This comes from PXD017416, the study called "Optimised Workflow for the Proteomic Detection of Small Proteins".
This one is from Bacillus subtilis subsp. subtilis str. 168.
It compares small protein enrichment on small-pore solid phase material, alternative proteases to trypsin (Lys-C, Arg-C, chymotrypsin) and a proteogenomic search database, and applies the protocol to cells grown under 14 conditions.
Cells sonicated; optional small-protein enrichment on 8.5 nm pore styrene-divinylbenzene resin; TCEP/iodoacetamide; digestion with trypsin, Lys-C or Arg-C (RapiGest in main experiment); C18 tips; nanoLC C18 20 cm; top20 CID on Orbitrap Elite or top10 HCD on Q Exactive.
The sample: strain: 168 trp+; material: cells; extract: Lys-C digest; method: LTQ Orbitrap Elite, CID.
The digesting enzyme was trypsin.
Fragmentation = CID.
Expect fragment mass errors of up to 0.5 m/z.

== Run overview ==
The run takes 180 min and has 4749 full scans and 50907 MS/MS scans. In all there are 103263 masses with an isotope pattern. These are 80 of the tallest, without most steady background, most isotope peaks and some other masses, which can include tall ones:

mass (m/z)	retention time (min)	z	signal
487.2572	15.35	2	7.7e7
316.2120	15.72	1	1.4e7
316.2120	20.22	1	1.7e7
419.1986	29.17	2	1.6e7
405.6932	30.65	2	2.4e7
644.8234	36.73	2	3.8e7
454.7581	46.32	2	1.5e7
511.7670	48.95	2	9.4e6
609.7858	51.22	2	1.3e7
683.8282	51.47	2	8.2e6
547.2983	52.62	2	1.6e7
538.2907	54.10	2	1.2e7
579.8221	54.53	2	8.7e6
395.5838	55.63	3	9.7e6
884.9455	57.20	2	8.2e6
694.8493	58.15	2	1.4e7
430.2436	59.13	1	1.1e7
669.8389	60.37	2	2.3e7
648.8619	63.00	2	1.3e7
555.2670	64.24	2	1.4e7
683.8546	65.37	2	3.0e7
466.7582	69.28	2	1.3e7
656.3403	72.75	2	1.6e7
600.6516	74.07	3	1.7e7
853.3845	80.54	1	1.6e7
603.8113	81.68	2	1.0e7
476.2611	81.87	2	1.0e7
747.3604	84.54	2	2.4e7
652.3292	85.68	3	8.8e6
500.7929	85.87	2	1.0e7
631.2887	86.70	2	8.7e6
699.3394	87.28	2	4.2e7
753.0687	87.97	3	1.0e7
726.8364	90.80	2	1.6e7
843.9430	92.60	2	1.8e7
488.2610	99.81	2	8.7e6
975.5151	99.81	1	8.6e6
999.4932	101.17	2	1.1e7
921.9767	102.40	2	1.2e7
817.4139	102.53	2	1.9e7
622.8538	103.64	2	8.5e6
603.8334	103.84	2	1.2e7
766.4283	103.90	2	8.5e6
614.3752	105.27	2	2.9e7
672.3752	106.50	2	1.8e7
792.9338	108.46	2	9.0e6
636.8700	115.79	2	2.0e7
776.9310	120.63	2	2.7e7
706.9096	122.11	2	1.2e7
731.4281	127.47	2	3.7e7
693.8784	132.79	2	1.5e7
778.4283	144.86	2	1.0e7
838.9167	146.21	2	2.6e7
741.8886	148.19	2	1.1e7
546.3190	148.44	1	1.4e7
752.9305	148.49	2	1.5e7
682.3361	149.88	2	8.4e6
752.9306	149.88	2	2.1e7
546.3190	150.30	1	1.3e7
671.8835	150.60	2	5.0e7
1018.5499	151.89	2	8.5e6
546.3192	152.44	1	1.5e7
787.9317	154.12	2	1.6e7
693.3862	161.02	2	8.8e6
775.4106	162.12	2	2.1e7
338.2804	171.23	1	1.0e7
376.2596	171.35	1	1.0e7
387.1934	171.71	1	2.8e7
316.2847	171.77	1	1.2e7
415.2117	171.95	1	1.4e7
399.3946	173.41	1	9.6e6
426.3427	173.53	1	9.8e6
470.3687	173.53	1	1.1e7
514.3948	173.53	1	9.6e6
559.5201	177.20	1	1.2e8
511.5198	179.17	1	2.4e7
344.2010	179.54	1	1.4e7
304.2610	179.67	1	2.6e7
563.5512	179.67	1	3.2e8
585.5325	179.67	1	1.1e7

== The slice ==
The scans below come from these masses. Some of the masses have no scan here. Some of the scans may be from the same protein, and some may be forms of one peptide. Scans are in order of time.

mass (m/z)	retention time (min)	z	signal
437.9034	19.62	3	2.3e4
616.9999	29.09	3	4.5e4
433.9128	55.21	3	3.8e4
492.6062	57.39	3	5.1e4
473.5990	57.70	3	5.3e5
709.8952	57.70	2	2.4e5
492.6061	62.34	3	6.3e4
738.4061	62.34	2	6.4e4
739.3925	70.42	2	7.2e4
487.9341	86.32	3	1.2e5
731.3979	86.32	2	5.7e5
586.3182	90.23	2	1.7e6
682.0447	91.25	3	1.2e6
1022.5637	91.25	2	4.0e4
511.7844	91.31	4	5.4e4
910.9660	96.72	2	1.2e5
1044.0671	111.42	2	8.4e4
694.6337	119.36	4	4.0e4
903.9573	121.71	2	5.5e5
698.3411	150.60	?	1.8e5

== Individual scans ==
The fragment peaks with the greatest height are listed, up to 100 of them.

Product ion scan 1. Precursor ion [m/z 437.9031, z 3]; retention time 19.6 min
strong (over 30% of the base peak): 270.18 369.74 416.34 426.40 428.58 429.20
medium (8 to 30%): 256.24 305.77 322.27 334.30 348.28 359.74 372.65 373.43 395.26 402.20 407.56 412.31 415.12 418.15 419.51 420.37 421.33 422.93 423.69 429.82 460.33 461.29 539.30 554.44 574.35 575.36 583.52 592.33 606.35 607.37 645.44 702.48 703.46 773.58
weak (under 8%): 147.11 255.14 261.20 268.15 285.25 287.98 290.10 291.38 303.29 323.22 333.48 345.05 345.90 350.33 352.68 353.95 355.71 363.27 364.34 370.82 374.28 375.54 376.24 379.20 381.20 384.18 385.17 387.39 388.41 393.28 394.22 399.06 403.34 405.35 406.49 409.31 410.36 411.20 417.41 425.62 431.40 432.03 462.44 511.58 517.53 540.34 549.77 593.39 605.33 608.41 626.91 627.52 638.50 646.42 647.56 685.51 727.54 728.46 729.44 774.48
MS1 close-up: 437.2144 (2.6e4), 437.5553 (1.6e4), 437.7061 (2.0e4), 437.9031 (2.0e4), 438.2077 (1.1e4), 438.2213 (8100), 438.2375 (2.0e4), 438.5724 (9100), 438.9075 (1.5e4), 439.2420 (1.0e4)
Assigned peaks: no assignments
Proposed sequence: no confident match

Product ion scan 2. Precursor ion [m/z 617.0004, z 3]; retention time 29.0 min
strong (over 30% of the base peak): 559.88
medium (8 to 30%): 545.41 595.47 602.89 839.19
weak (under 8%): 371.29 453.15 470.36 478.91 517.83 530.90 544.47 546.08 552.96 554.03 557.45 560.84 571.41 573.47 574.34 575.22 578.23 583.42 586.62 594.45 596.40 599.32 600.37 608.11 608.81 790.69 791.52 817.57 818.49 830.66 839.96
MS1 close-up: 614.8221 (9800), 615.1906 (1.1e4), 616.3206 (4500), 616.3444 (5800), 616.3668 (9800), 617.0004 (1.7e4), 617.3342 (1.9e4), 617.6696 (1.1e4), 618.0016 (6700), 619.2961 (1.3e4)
Assigned peaks: 545.41 [y17³⁺], 595.47 [b6], 470.36 [b9²⁺ +RMG], 602.89 [b12²⁺ +HAG], 596.40 [b6 13C]
Proposed sequence: [Carbamyl]-TAPPGKRMGHAGAIISGGK, probability 0.30 or TAPPGK[Carbamyl]RMGHAGAIISGGK, probability 0.05
The doubt is over which residue is modified.

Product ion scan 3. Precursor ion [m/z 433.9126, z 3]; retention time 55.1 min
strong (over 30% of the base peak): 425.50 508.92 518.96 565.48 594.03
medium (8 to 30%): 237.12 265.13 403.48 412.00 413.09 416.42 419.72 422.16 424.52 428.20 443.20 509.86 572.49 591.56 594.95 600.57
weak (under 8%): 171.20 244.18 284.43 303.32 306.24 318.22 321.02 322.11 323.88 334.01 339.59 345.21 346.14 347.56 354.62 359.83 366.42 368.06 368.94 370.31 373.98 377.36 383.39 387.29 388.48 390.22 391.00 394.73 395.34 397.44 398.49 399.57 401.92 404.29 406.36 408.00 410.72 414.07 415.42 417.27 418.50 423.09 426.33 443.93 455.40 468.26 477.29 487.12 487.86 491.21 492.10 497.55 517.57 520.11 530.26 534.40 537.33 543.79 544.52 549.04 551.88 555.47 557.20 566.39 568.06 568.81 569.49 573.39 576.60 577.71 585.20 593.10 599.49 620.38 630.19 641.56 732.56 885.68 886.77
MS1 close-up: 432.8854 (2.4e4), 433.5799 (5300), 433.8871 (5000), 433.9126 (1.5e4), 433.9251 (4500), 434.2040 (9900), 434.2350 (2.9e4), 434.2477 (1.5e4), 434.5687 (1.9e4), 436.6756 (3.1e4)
Assigned peaks: 443.20 [y7²⁺], 508.92 [y8²⁺ +M], 565.48 [y9²⁺ +I], 594.03 [y10²⁺ +G], 171.20 [b2 +IG], 428.20 [prec-H2O³⁺]
Proposed sequence: IGIMPGYIHK[Carbamyl]K, probability 0.65 or IGIMPGYIHKK[Carbamyl], probability 0.25
The doubt is over which residue is modified.

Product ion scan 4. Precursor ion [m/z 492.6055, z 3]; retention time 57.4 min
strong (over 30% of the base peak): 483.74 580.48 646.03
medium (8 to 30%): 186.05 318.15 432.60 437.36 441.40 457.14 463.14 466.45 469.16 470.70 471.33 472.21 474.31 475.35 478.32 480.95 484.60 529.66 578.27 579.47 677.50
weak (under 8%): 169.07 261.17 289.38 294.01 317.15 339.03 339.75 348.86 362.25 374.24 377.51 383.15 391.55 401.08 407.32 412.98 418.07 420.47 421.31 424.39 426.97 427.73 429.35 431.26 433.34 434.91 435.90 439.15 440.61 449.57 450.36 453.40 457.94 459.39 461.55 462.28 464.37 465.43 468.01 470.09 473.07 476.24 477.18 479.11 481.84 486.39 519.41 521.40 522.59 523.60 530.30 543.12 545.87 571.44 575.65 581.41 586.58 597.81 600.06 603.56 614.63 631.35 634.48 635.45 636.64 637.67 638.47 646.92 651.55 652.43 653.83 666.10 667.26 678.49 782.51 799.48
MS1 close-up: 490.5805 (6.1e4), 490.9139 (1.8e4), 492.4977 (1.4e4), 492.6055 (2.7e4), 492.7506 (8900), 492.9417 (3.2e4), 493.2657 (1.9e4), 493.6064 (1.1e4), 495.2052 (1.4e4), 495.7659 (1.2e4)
Assigned peaks: 374.24 [y4], 578.27 [y6 +GF], 677.50 [y7 +V], 437.36 [y9²⁺ +PV], 529.66 [y10²⁺ +K[Carbamidomethyl]], 580.48 [y11²⁺ +T], 646.03 [y12²⁺ +M], 186.05 [b2 +AN], 317.15 [b3 +M], 418.07 [b4 +T], 478.32 [b9²⁺], 469.16 [y13³⁺ or b9-H2O²⁺], 579.47 [y6 13C], 678.49 [y7 13C]
Proposed sequence: ANMTK[Carbamidomethyl]PVVGFIGGK, probability 0.70

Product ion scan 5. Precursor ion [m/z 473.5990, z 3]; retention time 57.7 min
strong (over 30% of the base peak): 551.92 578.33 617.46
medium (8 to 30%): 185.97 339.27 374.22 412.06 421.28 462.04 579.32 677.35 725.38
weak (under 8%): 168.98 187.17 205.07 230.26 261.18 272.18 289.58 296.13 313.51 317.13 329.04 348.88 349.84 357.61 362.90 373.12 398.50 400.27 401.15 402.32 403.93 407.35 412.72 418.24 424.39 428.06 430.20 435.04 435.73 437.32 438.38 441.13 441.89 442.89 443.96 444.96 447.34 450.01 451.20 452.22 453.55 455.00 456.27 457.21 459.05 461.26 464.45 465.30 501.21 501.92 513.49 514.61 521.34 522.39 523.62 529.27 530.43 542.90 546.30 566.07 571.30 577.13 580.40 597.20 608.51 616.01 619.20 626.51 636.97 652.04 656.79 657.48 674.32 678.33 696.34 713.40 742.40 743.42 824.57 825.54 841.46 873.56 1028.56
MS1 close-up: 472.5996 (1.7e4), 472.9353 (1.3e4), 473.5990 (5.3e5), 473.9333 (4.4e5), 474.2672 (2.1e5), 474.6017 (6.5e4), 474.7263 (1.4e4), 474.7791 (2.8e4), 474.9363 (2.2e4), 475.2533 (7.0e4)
Assigned peaks: 261.18 [y3 +GGK], 374.22 [y4 +I], 521.34 [y5 +F], 578.33 [y6 +G], 677.35 [y7 +V], 339.27 [y7²⁺], 873.56 [y9 +PV], 437.32 [y9²⁺], 551.92 [y11²⁺ +TK], 617.46 [y12²⁺ +M], 674.32 [y13²⁺ +N], 185.97 [b2 +AN], 317.13 [b3 +M], 418.24 [b4 +T], 546.30 [b5 +K], 742.40 [b7 +PV], 841.46 [b8 +V], 421.28 [b8²⁺], 401.15 [b4-NH3], 725.38 [b7-NH3], 412.06 [y12³⁺ or b8-H2O²⁺], 522.39 [y5 13C], 579.32 [y6 13C], 678.33 [y7 13C], 743.42 [b7 13C]
Proposed sequence: ANMTKPVVGFIGGK, probability 0.99

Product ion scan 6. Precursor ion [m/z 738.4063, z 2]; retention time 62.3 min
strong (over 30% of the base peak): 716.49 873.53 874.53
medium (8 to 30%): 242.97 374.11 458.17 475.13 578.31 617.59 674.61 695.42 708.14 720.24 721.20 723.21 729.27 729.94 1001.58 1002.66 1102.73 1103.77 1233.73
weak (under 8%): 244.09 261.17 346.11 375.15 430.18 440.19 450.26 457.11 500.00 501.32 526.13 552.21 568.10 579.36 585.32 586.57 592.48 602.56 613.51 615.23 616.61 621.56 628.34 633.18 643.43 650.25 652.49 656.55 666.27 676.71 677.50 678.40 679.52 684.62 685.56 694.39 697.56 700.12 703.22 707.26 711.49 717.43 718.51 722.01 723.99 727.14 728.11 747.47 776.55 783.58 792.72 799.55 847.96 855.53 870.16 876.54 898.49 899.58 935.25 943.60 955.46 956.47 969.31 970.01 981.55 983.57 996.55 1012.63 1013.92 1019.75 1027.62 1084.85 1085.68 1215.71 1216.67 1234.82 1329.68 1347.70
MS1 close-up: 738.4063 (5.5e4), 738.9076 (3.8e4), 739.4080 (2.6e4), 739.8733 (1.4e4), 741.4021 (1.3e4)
Against scan 5, the neutral mass is about 57.02 Da heavier. Recurring here: that scan's y3, y6, y9, y12²⁺ and y13²⁺. Shifted by that mass: that scan's b2 to 242.97, b3 to 374.11, b4 to 475.13, b8 to 898.49.
Assigned peaks: 261.17 [y3 +GGK], 578.31 [y6 +GFI], 873.53 [y9 +PVV], 1001.58 [y10 +K], 501.32 [y10²⁺], 1102.73 [y11 +T], 1233.73 [y12 +M], 617.59 [y12²⁺], 1347.70 [y13 +N], 674.61 [y13²⁺], 242.97 [b2 +[Carbamidomethyl]-AN], 374.11 [b3 +M], 475.13 [b4 +T], 898.49 [b8], 955.46 [b9 +G], 855.53 [y9-H2O], 983.57 [y10-H2O], 457.11 [b4-H2O], 458.17 [b4-NH3], 585.32 [b5-H2O], 346.11 [a3], 729.27 [prec-H2O²⁺], 375.15 [b3 13C], 579.36 [y6 13C], 874.53 [y9 13C], 1002.66 [y10 13C], 1103.77 [y11 13C], 1234.82 [y12 13C]
Proposed sequence: [Carbamidomethyl]-ANMTKPVVGFIGGK, probability 0.85

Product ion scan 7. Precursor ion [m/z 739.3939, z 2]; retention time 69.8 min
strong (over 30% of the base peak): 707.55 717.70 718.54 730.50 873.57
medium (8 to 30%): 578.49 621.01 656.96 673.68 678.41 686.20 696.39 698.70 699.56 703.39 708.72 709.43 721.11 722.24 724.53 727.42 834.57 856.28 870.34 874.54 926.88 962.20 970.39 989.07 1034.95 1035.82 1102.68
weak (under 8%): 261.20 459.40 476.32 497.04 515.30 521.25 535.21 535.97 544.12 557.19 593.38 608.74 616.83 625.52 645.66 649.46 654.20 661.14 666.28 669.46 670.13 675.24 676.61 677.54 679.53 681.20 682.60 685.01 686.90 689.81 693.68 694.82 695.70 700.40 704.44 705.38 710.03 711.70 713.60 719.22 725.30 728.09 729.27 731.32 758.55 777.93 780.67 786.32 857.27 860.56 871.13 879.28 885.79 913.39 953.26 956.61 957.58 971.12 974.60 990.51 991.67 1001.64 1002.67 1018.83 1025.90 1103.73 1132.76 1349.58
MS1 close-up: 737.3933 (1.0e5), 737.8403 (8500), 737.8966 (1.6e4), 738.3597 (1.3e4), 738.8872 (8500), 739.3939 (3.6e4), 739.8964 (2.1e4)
Relative to scan 6, the neutral mass is about 1.98 Da heavier. The peaks in common include that scan's y3, y6, y9, y10 and y11.
Assigned peaks: 261.20 [y3 +GGK], 521.25 [y5 +FI], 578.49 [y6 +G], 677.54 [y7 +V], 873.57 [y9 +PV], 1001.64 [y10 +K], 1102.68 [y11 +T], 957.58 [b9], 730.50 [prec-H2O²⁺], 874.54 [y9 13C], 1103.73 [y11 13C]
Proposed sequence: [Carbamyl]-ANM[Oxidation]TKPVVGFIGGK, probability 0.85

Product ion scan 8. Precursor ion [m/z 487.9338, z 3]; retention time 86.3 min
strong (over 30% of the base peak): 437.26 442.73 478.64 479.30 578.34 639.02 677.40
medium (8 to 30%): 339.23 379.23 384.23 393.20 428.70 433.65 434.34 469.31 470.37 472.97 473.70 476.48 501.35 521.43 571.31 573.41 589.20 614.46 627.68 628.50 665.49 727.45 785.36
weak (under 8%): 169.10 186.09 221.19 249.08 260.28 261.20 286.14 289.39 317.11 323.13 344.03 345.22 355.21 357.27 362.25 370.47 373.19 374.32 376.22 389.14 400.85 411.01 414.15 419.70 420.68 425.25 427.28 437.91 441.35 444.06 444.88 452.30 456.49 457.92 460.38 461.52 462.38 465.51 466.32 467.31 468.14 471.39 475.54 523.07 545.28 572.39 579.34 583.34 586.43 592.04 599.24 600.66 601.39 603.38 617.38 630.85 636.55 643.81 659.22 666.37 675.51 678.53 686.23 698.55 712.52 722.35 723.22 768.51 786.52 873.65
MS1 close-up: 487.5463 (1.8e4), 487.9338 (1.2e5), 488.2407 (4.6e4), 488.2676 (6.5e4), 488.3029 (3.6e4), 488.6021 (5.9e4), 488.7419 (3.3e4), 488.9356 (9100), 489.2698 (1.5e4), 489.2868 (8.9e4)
Assigned peaks: 374.32 [y4], 521.43 [y5 +F], 578.34 [y6 +G], 677.40 [y7 +V], 339.23 [y7²⁺], 873.65 [y9 +PV], 437.26 [y9²⁺], 573.41 [y11²⁺ +TK[Carbamyl]], 639.02 [y12²⁺ +M], 317.11 [b3 +ANM], 589.20 [b5 +TK[Carbamyl]], 686.23 [b6 +P], 785.36 [b7 +V], 393.20 [b7²⁺], 442.73 [b8²⁺ +V], 571.31 [b5-H2O], 384.23 [b7-H2O²⁺], 579.34 [y6 13C], 678.53 [y7 13C], 786.52 [b7 13C]
Proposed sequence: ANMTK[Carbamyl]PVVGFIGGK, probability 0.50

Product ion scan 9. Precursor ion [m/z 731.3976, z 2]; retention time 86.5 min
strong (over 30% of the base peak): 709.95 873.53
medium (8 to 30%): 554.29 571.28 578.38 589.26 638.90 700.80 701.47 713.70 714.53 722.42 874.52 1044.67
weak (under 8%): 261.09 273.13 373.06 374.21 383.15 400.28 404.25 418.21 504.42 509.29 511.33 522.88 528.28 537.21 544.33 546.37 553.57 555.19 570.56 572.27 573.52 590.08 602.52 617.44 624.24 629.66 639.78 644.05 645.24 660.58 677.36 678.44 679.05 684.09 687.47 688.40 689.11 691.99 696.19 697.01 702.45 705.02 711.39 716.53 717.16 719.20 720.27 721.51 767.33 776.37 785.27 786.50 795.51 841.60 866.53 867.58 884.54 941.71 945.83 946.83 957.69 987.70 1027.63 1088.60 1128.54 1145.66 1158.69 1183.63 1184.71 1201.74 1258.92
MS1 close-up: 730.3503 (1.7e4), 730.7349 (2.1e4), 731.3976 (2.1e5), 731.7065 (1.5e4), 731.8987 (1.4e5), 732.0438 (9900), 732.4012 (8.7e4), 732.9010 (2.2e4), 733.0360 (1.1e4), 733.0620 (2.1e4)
Compared with scan 6, the neutral mass is about 14.02 Da lighter. Shared peaks include scan 6's y6 and y9. Moved by the same mass: scan 6's b8 to 884.54.
Assigned peaks: 578.38 [y6], 677.36 [y7 +V], 873.53 [y9 +PV], 1044.67 [y10 +K[Carbamyl]], 1145.66 [y11 +T], 638.90 [y12²⁺ +M], 589.26 [b5], 884.54 [b8 +PVV], 1201.74 [b11 +GFI], 400.28 [b4-H2O], 571.28 [b5-H2O], 867.58 [b8-NH3], 1184.71 [b11-NH3], 722.42 [prec-H2O²⁺], 590.08 [b5 13C], 874.52 [y9 13C]
Proposed sequence: ANMTK[Carbamyl]PVVGFIGGK, probability 0.90

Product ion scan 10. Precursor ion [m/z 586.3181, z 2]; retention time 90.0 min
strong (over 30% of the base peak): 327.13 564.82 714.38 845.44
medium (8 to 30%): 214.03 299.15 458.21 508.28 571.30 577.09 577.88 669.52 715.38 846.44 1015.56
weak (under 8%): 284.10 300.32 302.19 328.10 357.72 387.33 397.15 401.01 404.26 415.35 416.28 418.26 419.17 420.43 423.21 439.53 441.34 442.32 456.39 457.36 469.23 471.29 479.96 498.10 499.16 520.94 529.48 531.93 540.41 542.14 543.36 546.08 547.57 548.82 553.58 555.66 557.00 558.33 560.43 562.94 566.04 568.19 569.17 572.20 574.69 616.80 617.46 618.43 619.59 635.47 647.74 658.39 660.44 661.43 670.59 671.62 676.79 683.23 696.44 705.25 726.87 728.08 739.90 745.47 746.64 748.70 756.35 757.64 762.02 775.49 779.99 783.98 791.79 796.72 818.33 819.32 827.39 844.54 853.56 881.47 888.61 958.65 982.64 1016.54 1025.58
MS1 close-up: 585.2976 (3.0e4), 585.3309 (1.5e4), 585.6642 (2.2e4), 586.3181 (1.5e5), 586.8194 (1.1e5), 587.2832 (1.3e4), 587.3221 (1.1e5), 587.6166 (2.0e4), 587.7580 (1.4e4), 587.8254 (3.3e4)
Assigned peaks: 284.10 [y2 +HK], 397.15 [y3 +I], 560.43 [y4 +Y], 617.46 [y5 +G], 714.38 [y6 +P], 357.72 [y6²⁺], 845.44 [y7 +M], 1015.56 [y9 +GI], 508.28 [y9²⁺], 214.03 [b2 +[Carbamyl]-IG], 327.13 [b3 +I], 458.21 [b4 +M], 775.49 [b7 +PGY], 1025.58 [b9 +IH], 543.36 [y4-NH3], 299.15 [a3], 577.09 [prec-H2O²⁺], 618.43 [y5 13C], 715.38 [y6 13C], 846.44 [y7 13C], 1016.54 [y9 13C]
Proposed sequence: [Carbamyl]-IGIMPGYIHK, probability 0.90

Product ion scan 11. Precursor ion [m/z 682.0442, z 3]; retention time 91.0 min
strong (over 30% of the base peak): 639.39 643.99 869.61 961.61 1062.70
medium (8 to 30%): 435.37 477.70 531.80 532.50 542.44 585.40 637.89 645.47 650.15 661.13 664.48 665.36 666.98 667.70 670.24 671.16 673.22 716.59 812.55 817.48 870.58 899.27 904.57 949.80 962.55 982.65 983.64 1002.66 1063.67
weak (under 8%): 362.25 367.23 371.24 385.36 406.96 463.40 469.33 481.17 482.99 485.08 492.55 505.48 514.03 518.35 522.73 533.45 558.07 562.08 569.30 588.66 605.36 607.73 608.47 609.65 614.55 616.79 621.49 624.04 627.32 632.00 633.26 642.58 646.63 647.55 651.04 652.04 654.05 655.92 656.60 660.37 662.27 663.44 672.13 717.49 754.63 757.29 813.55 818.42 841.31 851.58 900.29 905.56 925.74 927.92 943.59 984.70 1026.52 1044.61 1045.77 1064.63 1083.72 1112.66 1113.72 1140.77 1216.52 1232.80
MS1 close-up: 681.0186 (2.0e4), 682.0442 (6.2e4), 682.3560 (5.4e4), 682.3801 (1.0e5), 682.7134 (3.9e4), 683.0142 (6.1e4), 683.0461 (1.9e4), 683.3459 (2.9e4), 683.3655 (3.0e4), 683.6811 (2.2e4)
Assigned peaks: 385.36 [y3 +HTK], 645.47 [y5 +LF], 716.59 [y6 +A], 817.48 [y7 +T], 904.57 [y8 +S], 961.61 [y9 +G], 1062.70 [y10 +T], 531.80 [y10²⁺], 1232.80 [y12 +GI], 643.99 [y18³⁺], 585.40 [b5], 812.55 [b7 +VQ], 869.61 [b8 +G], 435.37 [b8²⁺], 982.65 [b9 +I], 1083.72 [b10 +T], 542.44 [b10²⁺], 1140.77 [b11 +G], 899.27 [b17²⁺], 949.80 [b18²⁺ +T], 851.58 [b8-H2O], 646.63 [y5 13C], 717.49 [y6 13C], 813.55 [b7 13C], 818.42 [y7 13C], 870.58 [b8 13C], 962.55 [y9 13C], 983.64 [b9 13C], 1063.67 [y10 13C]
Proposed sequence: DTRVIVQGITGSTALFHTK, probability 0.99

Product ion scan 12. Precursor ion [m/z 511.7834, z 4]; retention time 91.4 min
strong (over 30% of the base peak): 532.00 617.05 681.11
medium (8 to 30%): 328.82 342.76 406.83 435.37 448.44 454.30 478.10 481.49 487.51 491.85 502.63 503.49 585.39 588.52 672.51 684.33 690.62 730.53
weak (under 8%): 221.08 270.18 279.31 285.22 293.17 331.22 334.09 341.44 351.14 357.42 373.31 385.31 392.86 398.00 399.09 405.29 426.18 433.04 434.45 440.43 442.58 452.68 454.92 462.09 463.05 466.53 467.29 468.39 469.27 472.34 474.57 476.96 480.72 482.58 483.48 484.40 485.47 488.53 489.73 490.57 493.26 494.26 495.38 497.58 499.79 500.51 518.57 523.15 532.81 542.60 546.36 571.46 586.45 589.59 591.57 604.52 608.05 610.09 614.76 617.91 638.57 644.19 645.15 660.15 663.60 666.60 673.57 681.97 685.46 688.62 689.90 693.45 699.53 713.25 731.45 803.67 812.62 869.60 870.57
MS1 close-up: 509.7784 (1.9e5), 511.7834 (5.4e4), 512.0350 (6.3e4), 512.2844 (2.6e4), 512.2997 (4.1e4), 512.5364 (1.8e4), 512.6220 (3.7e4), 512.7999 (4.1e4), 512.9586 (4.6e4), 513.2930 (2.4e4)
Assigned peaks: 481.49 [y9²⁺], 588.52 [y11²⁺ +IT], 617.05 [y12²⁺ +G], 681.11 [y13²⁺ +Q], 730.53 [y14²⁺ +V], 487.51 [y14³⁺], 585.39 [b5], 684.33 [b6 +V], 342.76 [b6²⁺], 406.83 [b7²⁺ +Q], 435.37 [b8²⁺ +G], 491.85 [b9²⁺ +I], 454.30 [y13³⁺ or b4-H2O], 532.00 [y10²⁺ or y4], 586.45 [b5 13C], 685.46 [b6 13C]
Proposed sequence: DTRVIVQGITGSTALFHTK, probability 0.99

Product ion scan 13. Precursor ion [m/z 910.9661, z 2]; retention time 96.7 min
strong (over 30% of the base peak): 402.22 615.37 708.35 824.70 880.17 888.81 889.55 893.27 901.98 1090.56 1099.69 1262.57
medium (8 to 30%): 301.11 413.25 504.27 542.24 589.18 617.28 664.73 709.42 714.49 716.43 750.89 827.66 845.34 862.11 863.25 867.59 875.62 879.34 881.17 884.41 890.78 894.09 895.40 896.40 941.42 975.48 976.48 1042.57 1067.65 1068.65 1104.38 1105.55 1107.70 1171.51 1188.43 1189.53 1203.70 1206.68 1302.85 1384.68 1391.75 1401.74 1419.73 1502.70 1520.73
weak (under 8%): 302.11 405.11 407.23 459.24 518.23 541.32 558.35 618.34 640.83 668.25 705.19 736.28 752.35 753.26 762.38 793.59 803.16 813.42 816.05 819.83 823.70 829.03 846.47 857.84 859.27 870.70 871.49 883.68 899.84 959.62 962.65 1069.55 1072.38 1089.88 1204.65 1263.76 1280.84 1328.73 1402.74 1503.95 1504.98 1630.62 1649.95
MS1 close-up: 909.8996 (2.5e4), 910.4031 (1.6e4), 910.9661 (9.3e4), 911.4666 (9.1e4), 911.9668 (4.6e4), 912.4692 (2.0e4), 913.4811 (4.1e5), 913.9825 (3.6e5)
Assigned peaks: 301.11 [y3 +PGK], 558.35 [y6 +GVT], 615.37 [y7 +G], 714.49 [y8 +V], 827.66 [y9 +I], 941.42 [y10 +N], 1042.57 [y11 +T], 1099.69 [y12 +G], 1262.57 [y13 +Y], 1391.75 [y14 +E], 880.17 [b7], 1107.70 [b9 +NI], 1206.68 [b10 +V], 1419.73 [b13 +GGV], 1520.73 [b14 +T], 413.25 [b3-NH3], 542.24 [b4-NH3], 705.19 [b5-NH3], 762.38 [b6-NH3], 863.25 [b7-NH3], 1090.56 [b9-NH3], 1188.43 [b10-H2O], 1189.53 [b10-NH3], 1401.74 [b13-H2O], 1502.70 [b14-H2O], 402.22 [y4 or a3], 901.98 [prec-H2O²⁺], 881.17 [b7 13C]
Proposed sequence: QM[Carbamidomethyl]LEYGTNIVGGVTPGK, probability 0.25 or [Carbamidomethyl]-QMLEYGTNIVGGVTPGK, probability 0.25
The doubt is over which residue is modified.

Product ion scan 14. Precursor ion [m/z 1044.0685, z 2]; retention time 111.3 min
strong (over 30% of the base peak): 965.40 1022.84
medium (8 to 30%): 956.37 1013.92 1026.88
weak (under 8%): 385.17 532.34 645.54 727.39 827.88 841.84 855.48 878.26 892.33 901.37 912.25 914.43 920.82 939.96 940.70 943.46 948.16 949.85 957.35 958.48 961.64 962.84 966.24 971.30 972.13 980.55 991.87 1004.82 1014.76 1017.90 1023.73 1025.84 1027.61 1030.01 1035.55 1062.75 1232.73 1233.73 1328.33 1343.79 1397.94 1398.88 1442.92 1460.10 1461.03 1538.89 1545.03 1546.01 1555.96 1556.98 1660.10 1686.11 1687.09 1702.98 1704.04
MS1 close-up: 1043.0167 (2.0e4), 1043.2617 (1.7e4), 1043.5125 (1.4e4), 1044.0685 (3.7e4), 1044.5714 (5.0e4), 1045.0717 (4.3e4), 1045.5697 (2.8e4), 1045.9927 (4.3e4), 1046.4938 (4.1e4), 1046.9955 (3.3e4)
Against scan 11, the neutral mass is about 43.01 Da heavier. The peaks in common include scan 11's y9. Moved by the same mass, divided by the ion's charge: scan 11's b9 to 1025.84, b18²⁺ to 971.30.
Assigned peaks: 961.64 [y9], 965.40 [y18²⁺], 1025.84 [b9], 1702.98 [b16], 971.30 [b18²⁺ +HT], 956.37 [y18-H2O²⁺], 1704.04 [b16 13C]
Proposed sequence: [Carbamyl]-DTRVIVQGITGSTALFHTK, probability 0.80

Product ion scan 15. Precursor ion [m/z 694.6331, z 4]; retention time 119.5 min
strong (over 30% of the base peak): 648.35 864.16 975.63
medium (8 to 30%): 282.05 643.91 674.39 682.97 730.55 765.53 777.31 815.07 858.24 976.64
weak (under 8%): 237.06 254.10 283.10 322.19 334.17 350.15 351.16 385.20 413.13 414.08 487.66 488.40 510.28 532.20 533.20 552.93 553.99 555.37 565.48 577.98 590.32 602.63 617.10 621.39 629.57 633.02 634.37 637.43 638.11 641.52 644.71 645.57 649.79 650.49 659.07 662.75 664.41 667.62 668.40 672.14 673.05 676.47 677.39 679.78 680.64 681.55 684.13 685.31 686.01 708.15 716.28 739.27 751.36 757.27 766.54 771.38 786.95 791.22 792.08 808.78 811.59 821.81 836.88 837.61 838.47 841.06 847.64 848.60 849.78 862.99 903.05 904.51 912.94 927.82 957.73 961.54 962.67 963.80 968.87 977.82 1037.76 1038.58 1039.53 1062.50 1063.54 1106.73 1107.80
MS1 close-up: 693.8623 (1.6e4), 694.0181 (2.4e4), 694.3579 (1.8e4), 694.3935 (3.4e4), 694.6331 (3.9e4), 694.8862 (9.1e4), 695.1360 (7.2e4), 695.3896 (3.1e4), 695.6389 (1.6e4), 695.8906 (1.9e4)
Relative to scan 11, this peptide measures about 731.39 Da heavier. Shared peaks include that scan's y6, y9 and y18³⁺.
Assigned peaks: 532.20 [y4], 716.28 [y6 +AL], 961.54 [y9 +GST], 617.10 [y12²⁺ +GIT], 730.55 [y14²⁺ +VQ], 643.91 [y18³⁺], 777.31 [y21³⁺ +NK[Carbamyl]D], 815.07 [y22³⁺ +I], 864.16 [y23³⁺ +F], 533.20 [y4 13C]
Proposed sequence: SVFINK[Carbamyl]DTRVIVQGITGSTALFHTK, probability 0.60 or [Carbamyl]-SVFINKDTRVIVQGITGSTALFHTK, probability 0.25
The doubt is over which residue is modified.

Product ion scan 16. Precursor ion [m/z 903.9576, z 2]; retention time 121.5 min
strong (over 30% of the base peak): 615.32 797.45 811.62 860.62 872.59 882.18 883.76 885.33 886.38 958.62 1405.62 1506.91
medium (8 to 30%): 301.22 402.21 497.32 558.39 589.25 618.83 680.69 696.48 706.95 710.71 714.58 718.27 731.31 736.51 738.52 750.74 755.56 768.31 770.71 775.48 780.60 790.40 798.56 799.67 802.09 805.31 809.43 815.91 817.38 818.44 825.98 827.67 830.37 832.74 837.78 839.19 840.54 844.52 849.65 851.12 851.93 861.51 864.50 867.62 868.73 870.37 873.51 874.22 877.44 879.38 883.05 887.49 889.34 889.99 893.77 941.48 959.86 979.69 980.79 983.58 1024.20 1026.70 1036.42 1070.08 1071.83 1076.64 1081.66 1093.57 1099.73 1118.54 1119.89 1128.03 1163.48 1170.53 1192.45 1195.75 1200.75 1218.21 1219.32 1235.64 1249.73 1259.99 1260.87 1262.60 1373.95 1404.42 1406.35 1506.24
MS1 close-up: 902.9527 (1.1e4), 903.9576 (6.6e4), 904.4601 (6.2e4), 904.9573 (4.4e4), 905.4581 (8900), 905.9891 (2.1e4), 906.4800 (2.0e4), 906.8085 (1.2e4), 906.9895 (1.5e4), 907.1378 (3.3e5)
Assigned peaks: 301.22 [y3 +PGK], 402.21 [y4 +T], 558.39 [y6 +GV], 615.32 [y7 +G], 714.58 [y8 +V], 827.67 [y9 +I], 941.48 [y10 +N], 1099.73 [y12 +GT], 1262.60 [y13 +Y], 818.44 [y16²⁺ +MLE], 1093.57 [b9], 1192.45 [b10 +V], 1249.73 [b11 +G], 1405.62 [b13 +GV], 1506.91 [b14 +T], 696.48 [y14²⁺ or y8-H2O]
Proposed sequence: [Carbamyl]-QMLEYGTNIVGGVTPGK, probability 0.90

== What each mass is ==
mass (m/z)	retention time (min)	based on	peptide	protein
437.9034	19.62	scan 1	unknown	-
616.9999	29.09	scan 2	[Carbamyl]-TAPPGKRMGHAGAIISGGK (only a guess)	sucD, if the peptide is right
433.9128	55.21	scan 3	IGIMPGYIHK[Carbamyl]K (site uncertain)	sucD
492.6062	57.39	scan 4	ANMTK[Carbamidomethyl]PVVGFIGGK (uncertain)	sucD, if the peptide is right
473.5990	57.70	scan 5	ANMTKPVVGFIGGK	sucD
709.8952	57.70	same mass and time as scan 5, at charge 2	ANMTKPVVGFIGGK	sucD
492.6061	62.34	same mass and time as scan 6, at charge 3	[Carbamidomethyl]-ANMTKPVVGFIGGK	sucD
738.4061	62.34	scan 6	[Carbamidomethyl]-ANMTKPVVGFIGGK	sucD
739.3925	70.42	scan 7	[Carbamyl]-ANM[Oxidation]TKPVVGFIGGK	sucD
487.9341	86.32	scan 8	ANMTK[Carbamyl]PVVGFIGGK (only a guess)	sucD, if the peptide is right
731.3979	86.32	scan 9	ANMTK[Carbamyl]PVVGFIGGK	sucD
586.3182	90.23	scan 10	[Carbamyl]-IGIMPGYIHK	sucD
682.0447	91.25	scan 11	DTRVIVQGITGSTALFHTK	sucD
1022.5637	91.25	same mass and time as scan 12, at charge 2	DTRVIVQGITGSTALFHTK	sucD
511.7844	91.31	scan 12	DTRVIVQGITGSTALFHTK	sucD
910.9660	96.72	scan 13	QM[Carbamidomethyl]LEYGTNIVGGVTPGK (only a guess)	sucD, if the peptide is right
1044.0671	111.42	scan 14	[Carbamyl]-DTRVIVQGITGSTALFHTK (uncertain)	sucD, if the peptide is right
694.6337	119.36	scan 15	SVFINK[Carbamyl]DTRVIVQGITGSTALFHTK (site uncertain)	sucD
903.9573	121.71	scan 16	[Carbamyl]-QMLEYGTNIVGGVTPGK	sucD
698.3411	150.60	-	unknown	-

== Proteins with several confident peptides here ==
- Scans 3, 5, 6, 7, 9, 10, 11, 12, 15 and 16: 6 peptides of Succinate--CoA ligase [ADP-forming] subunit alpha (sucD, P80865). These scans cover residues 2-43, 135-145 and 224-237 of its 300 residues. Scans 2, 4, 8, 13 and 14 may belong here too.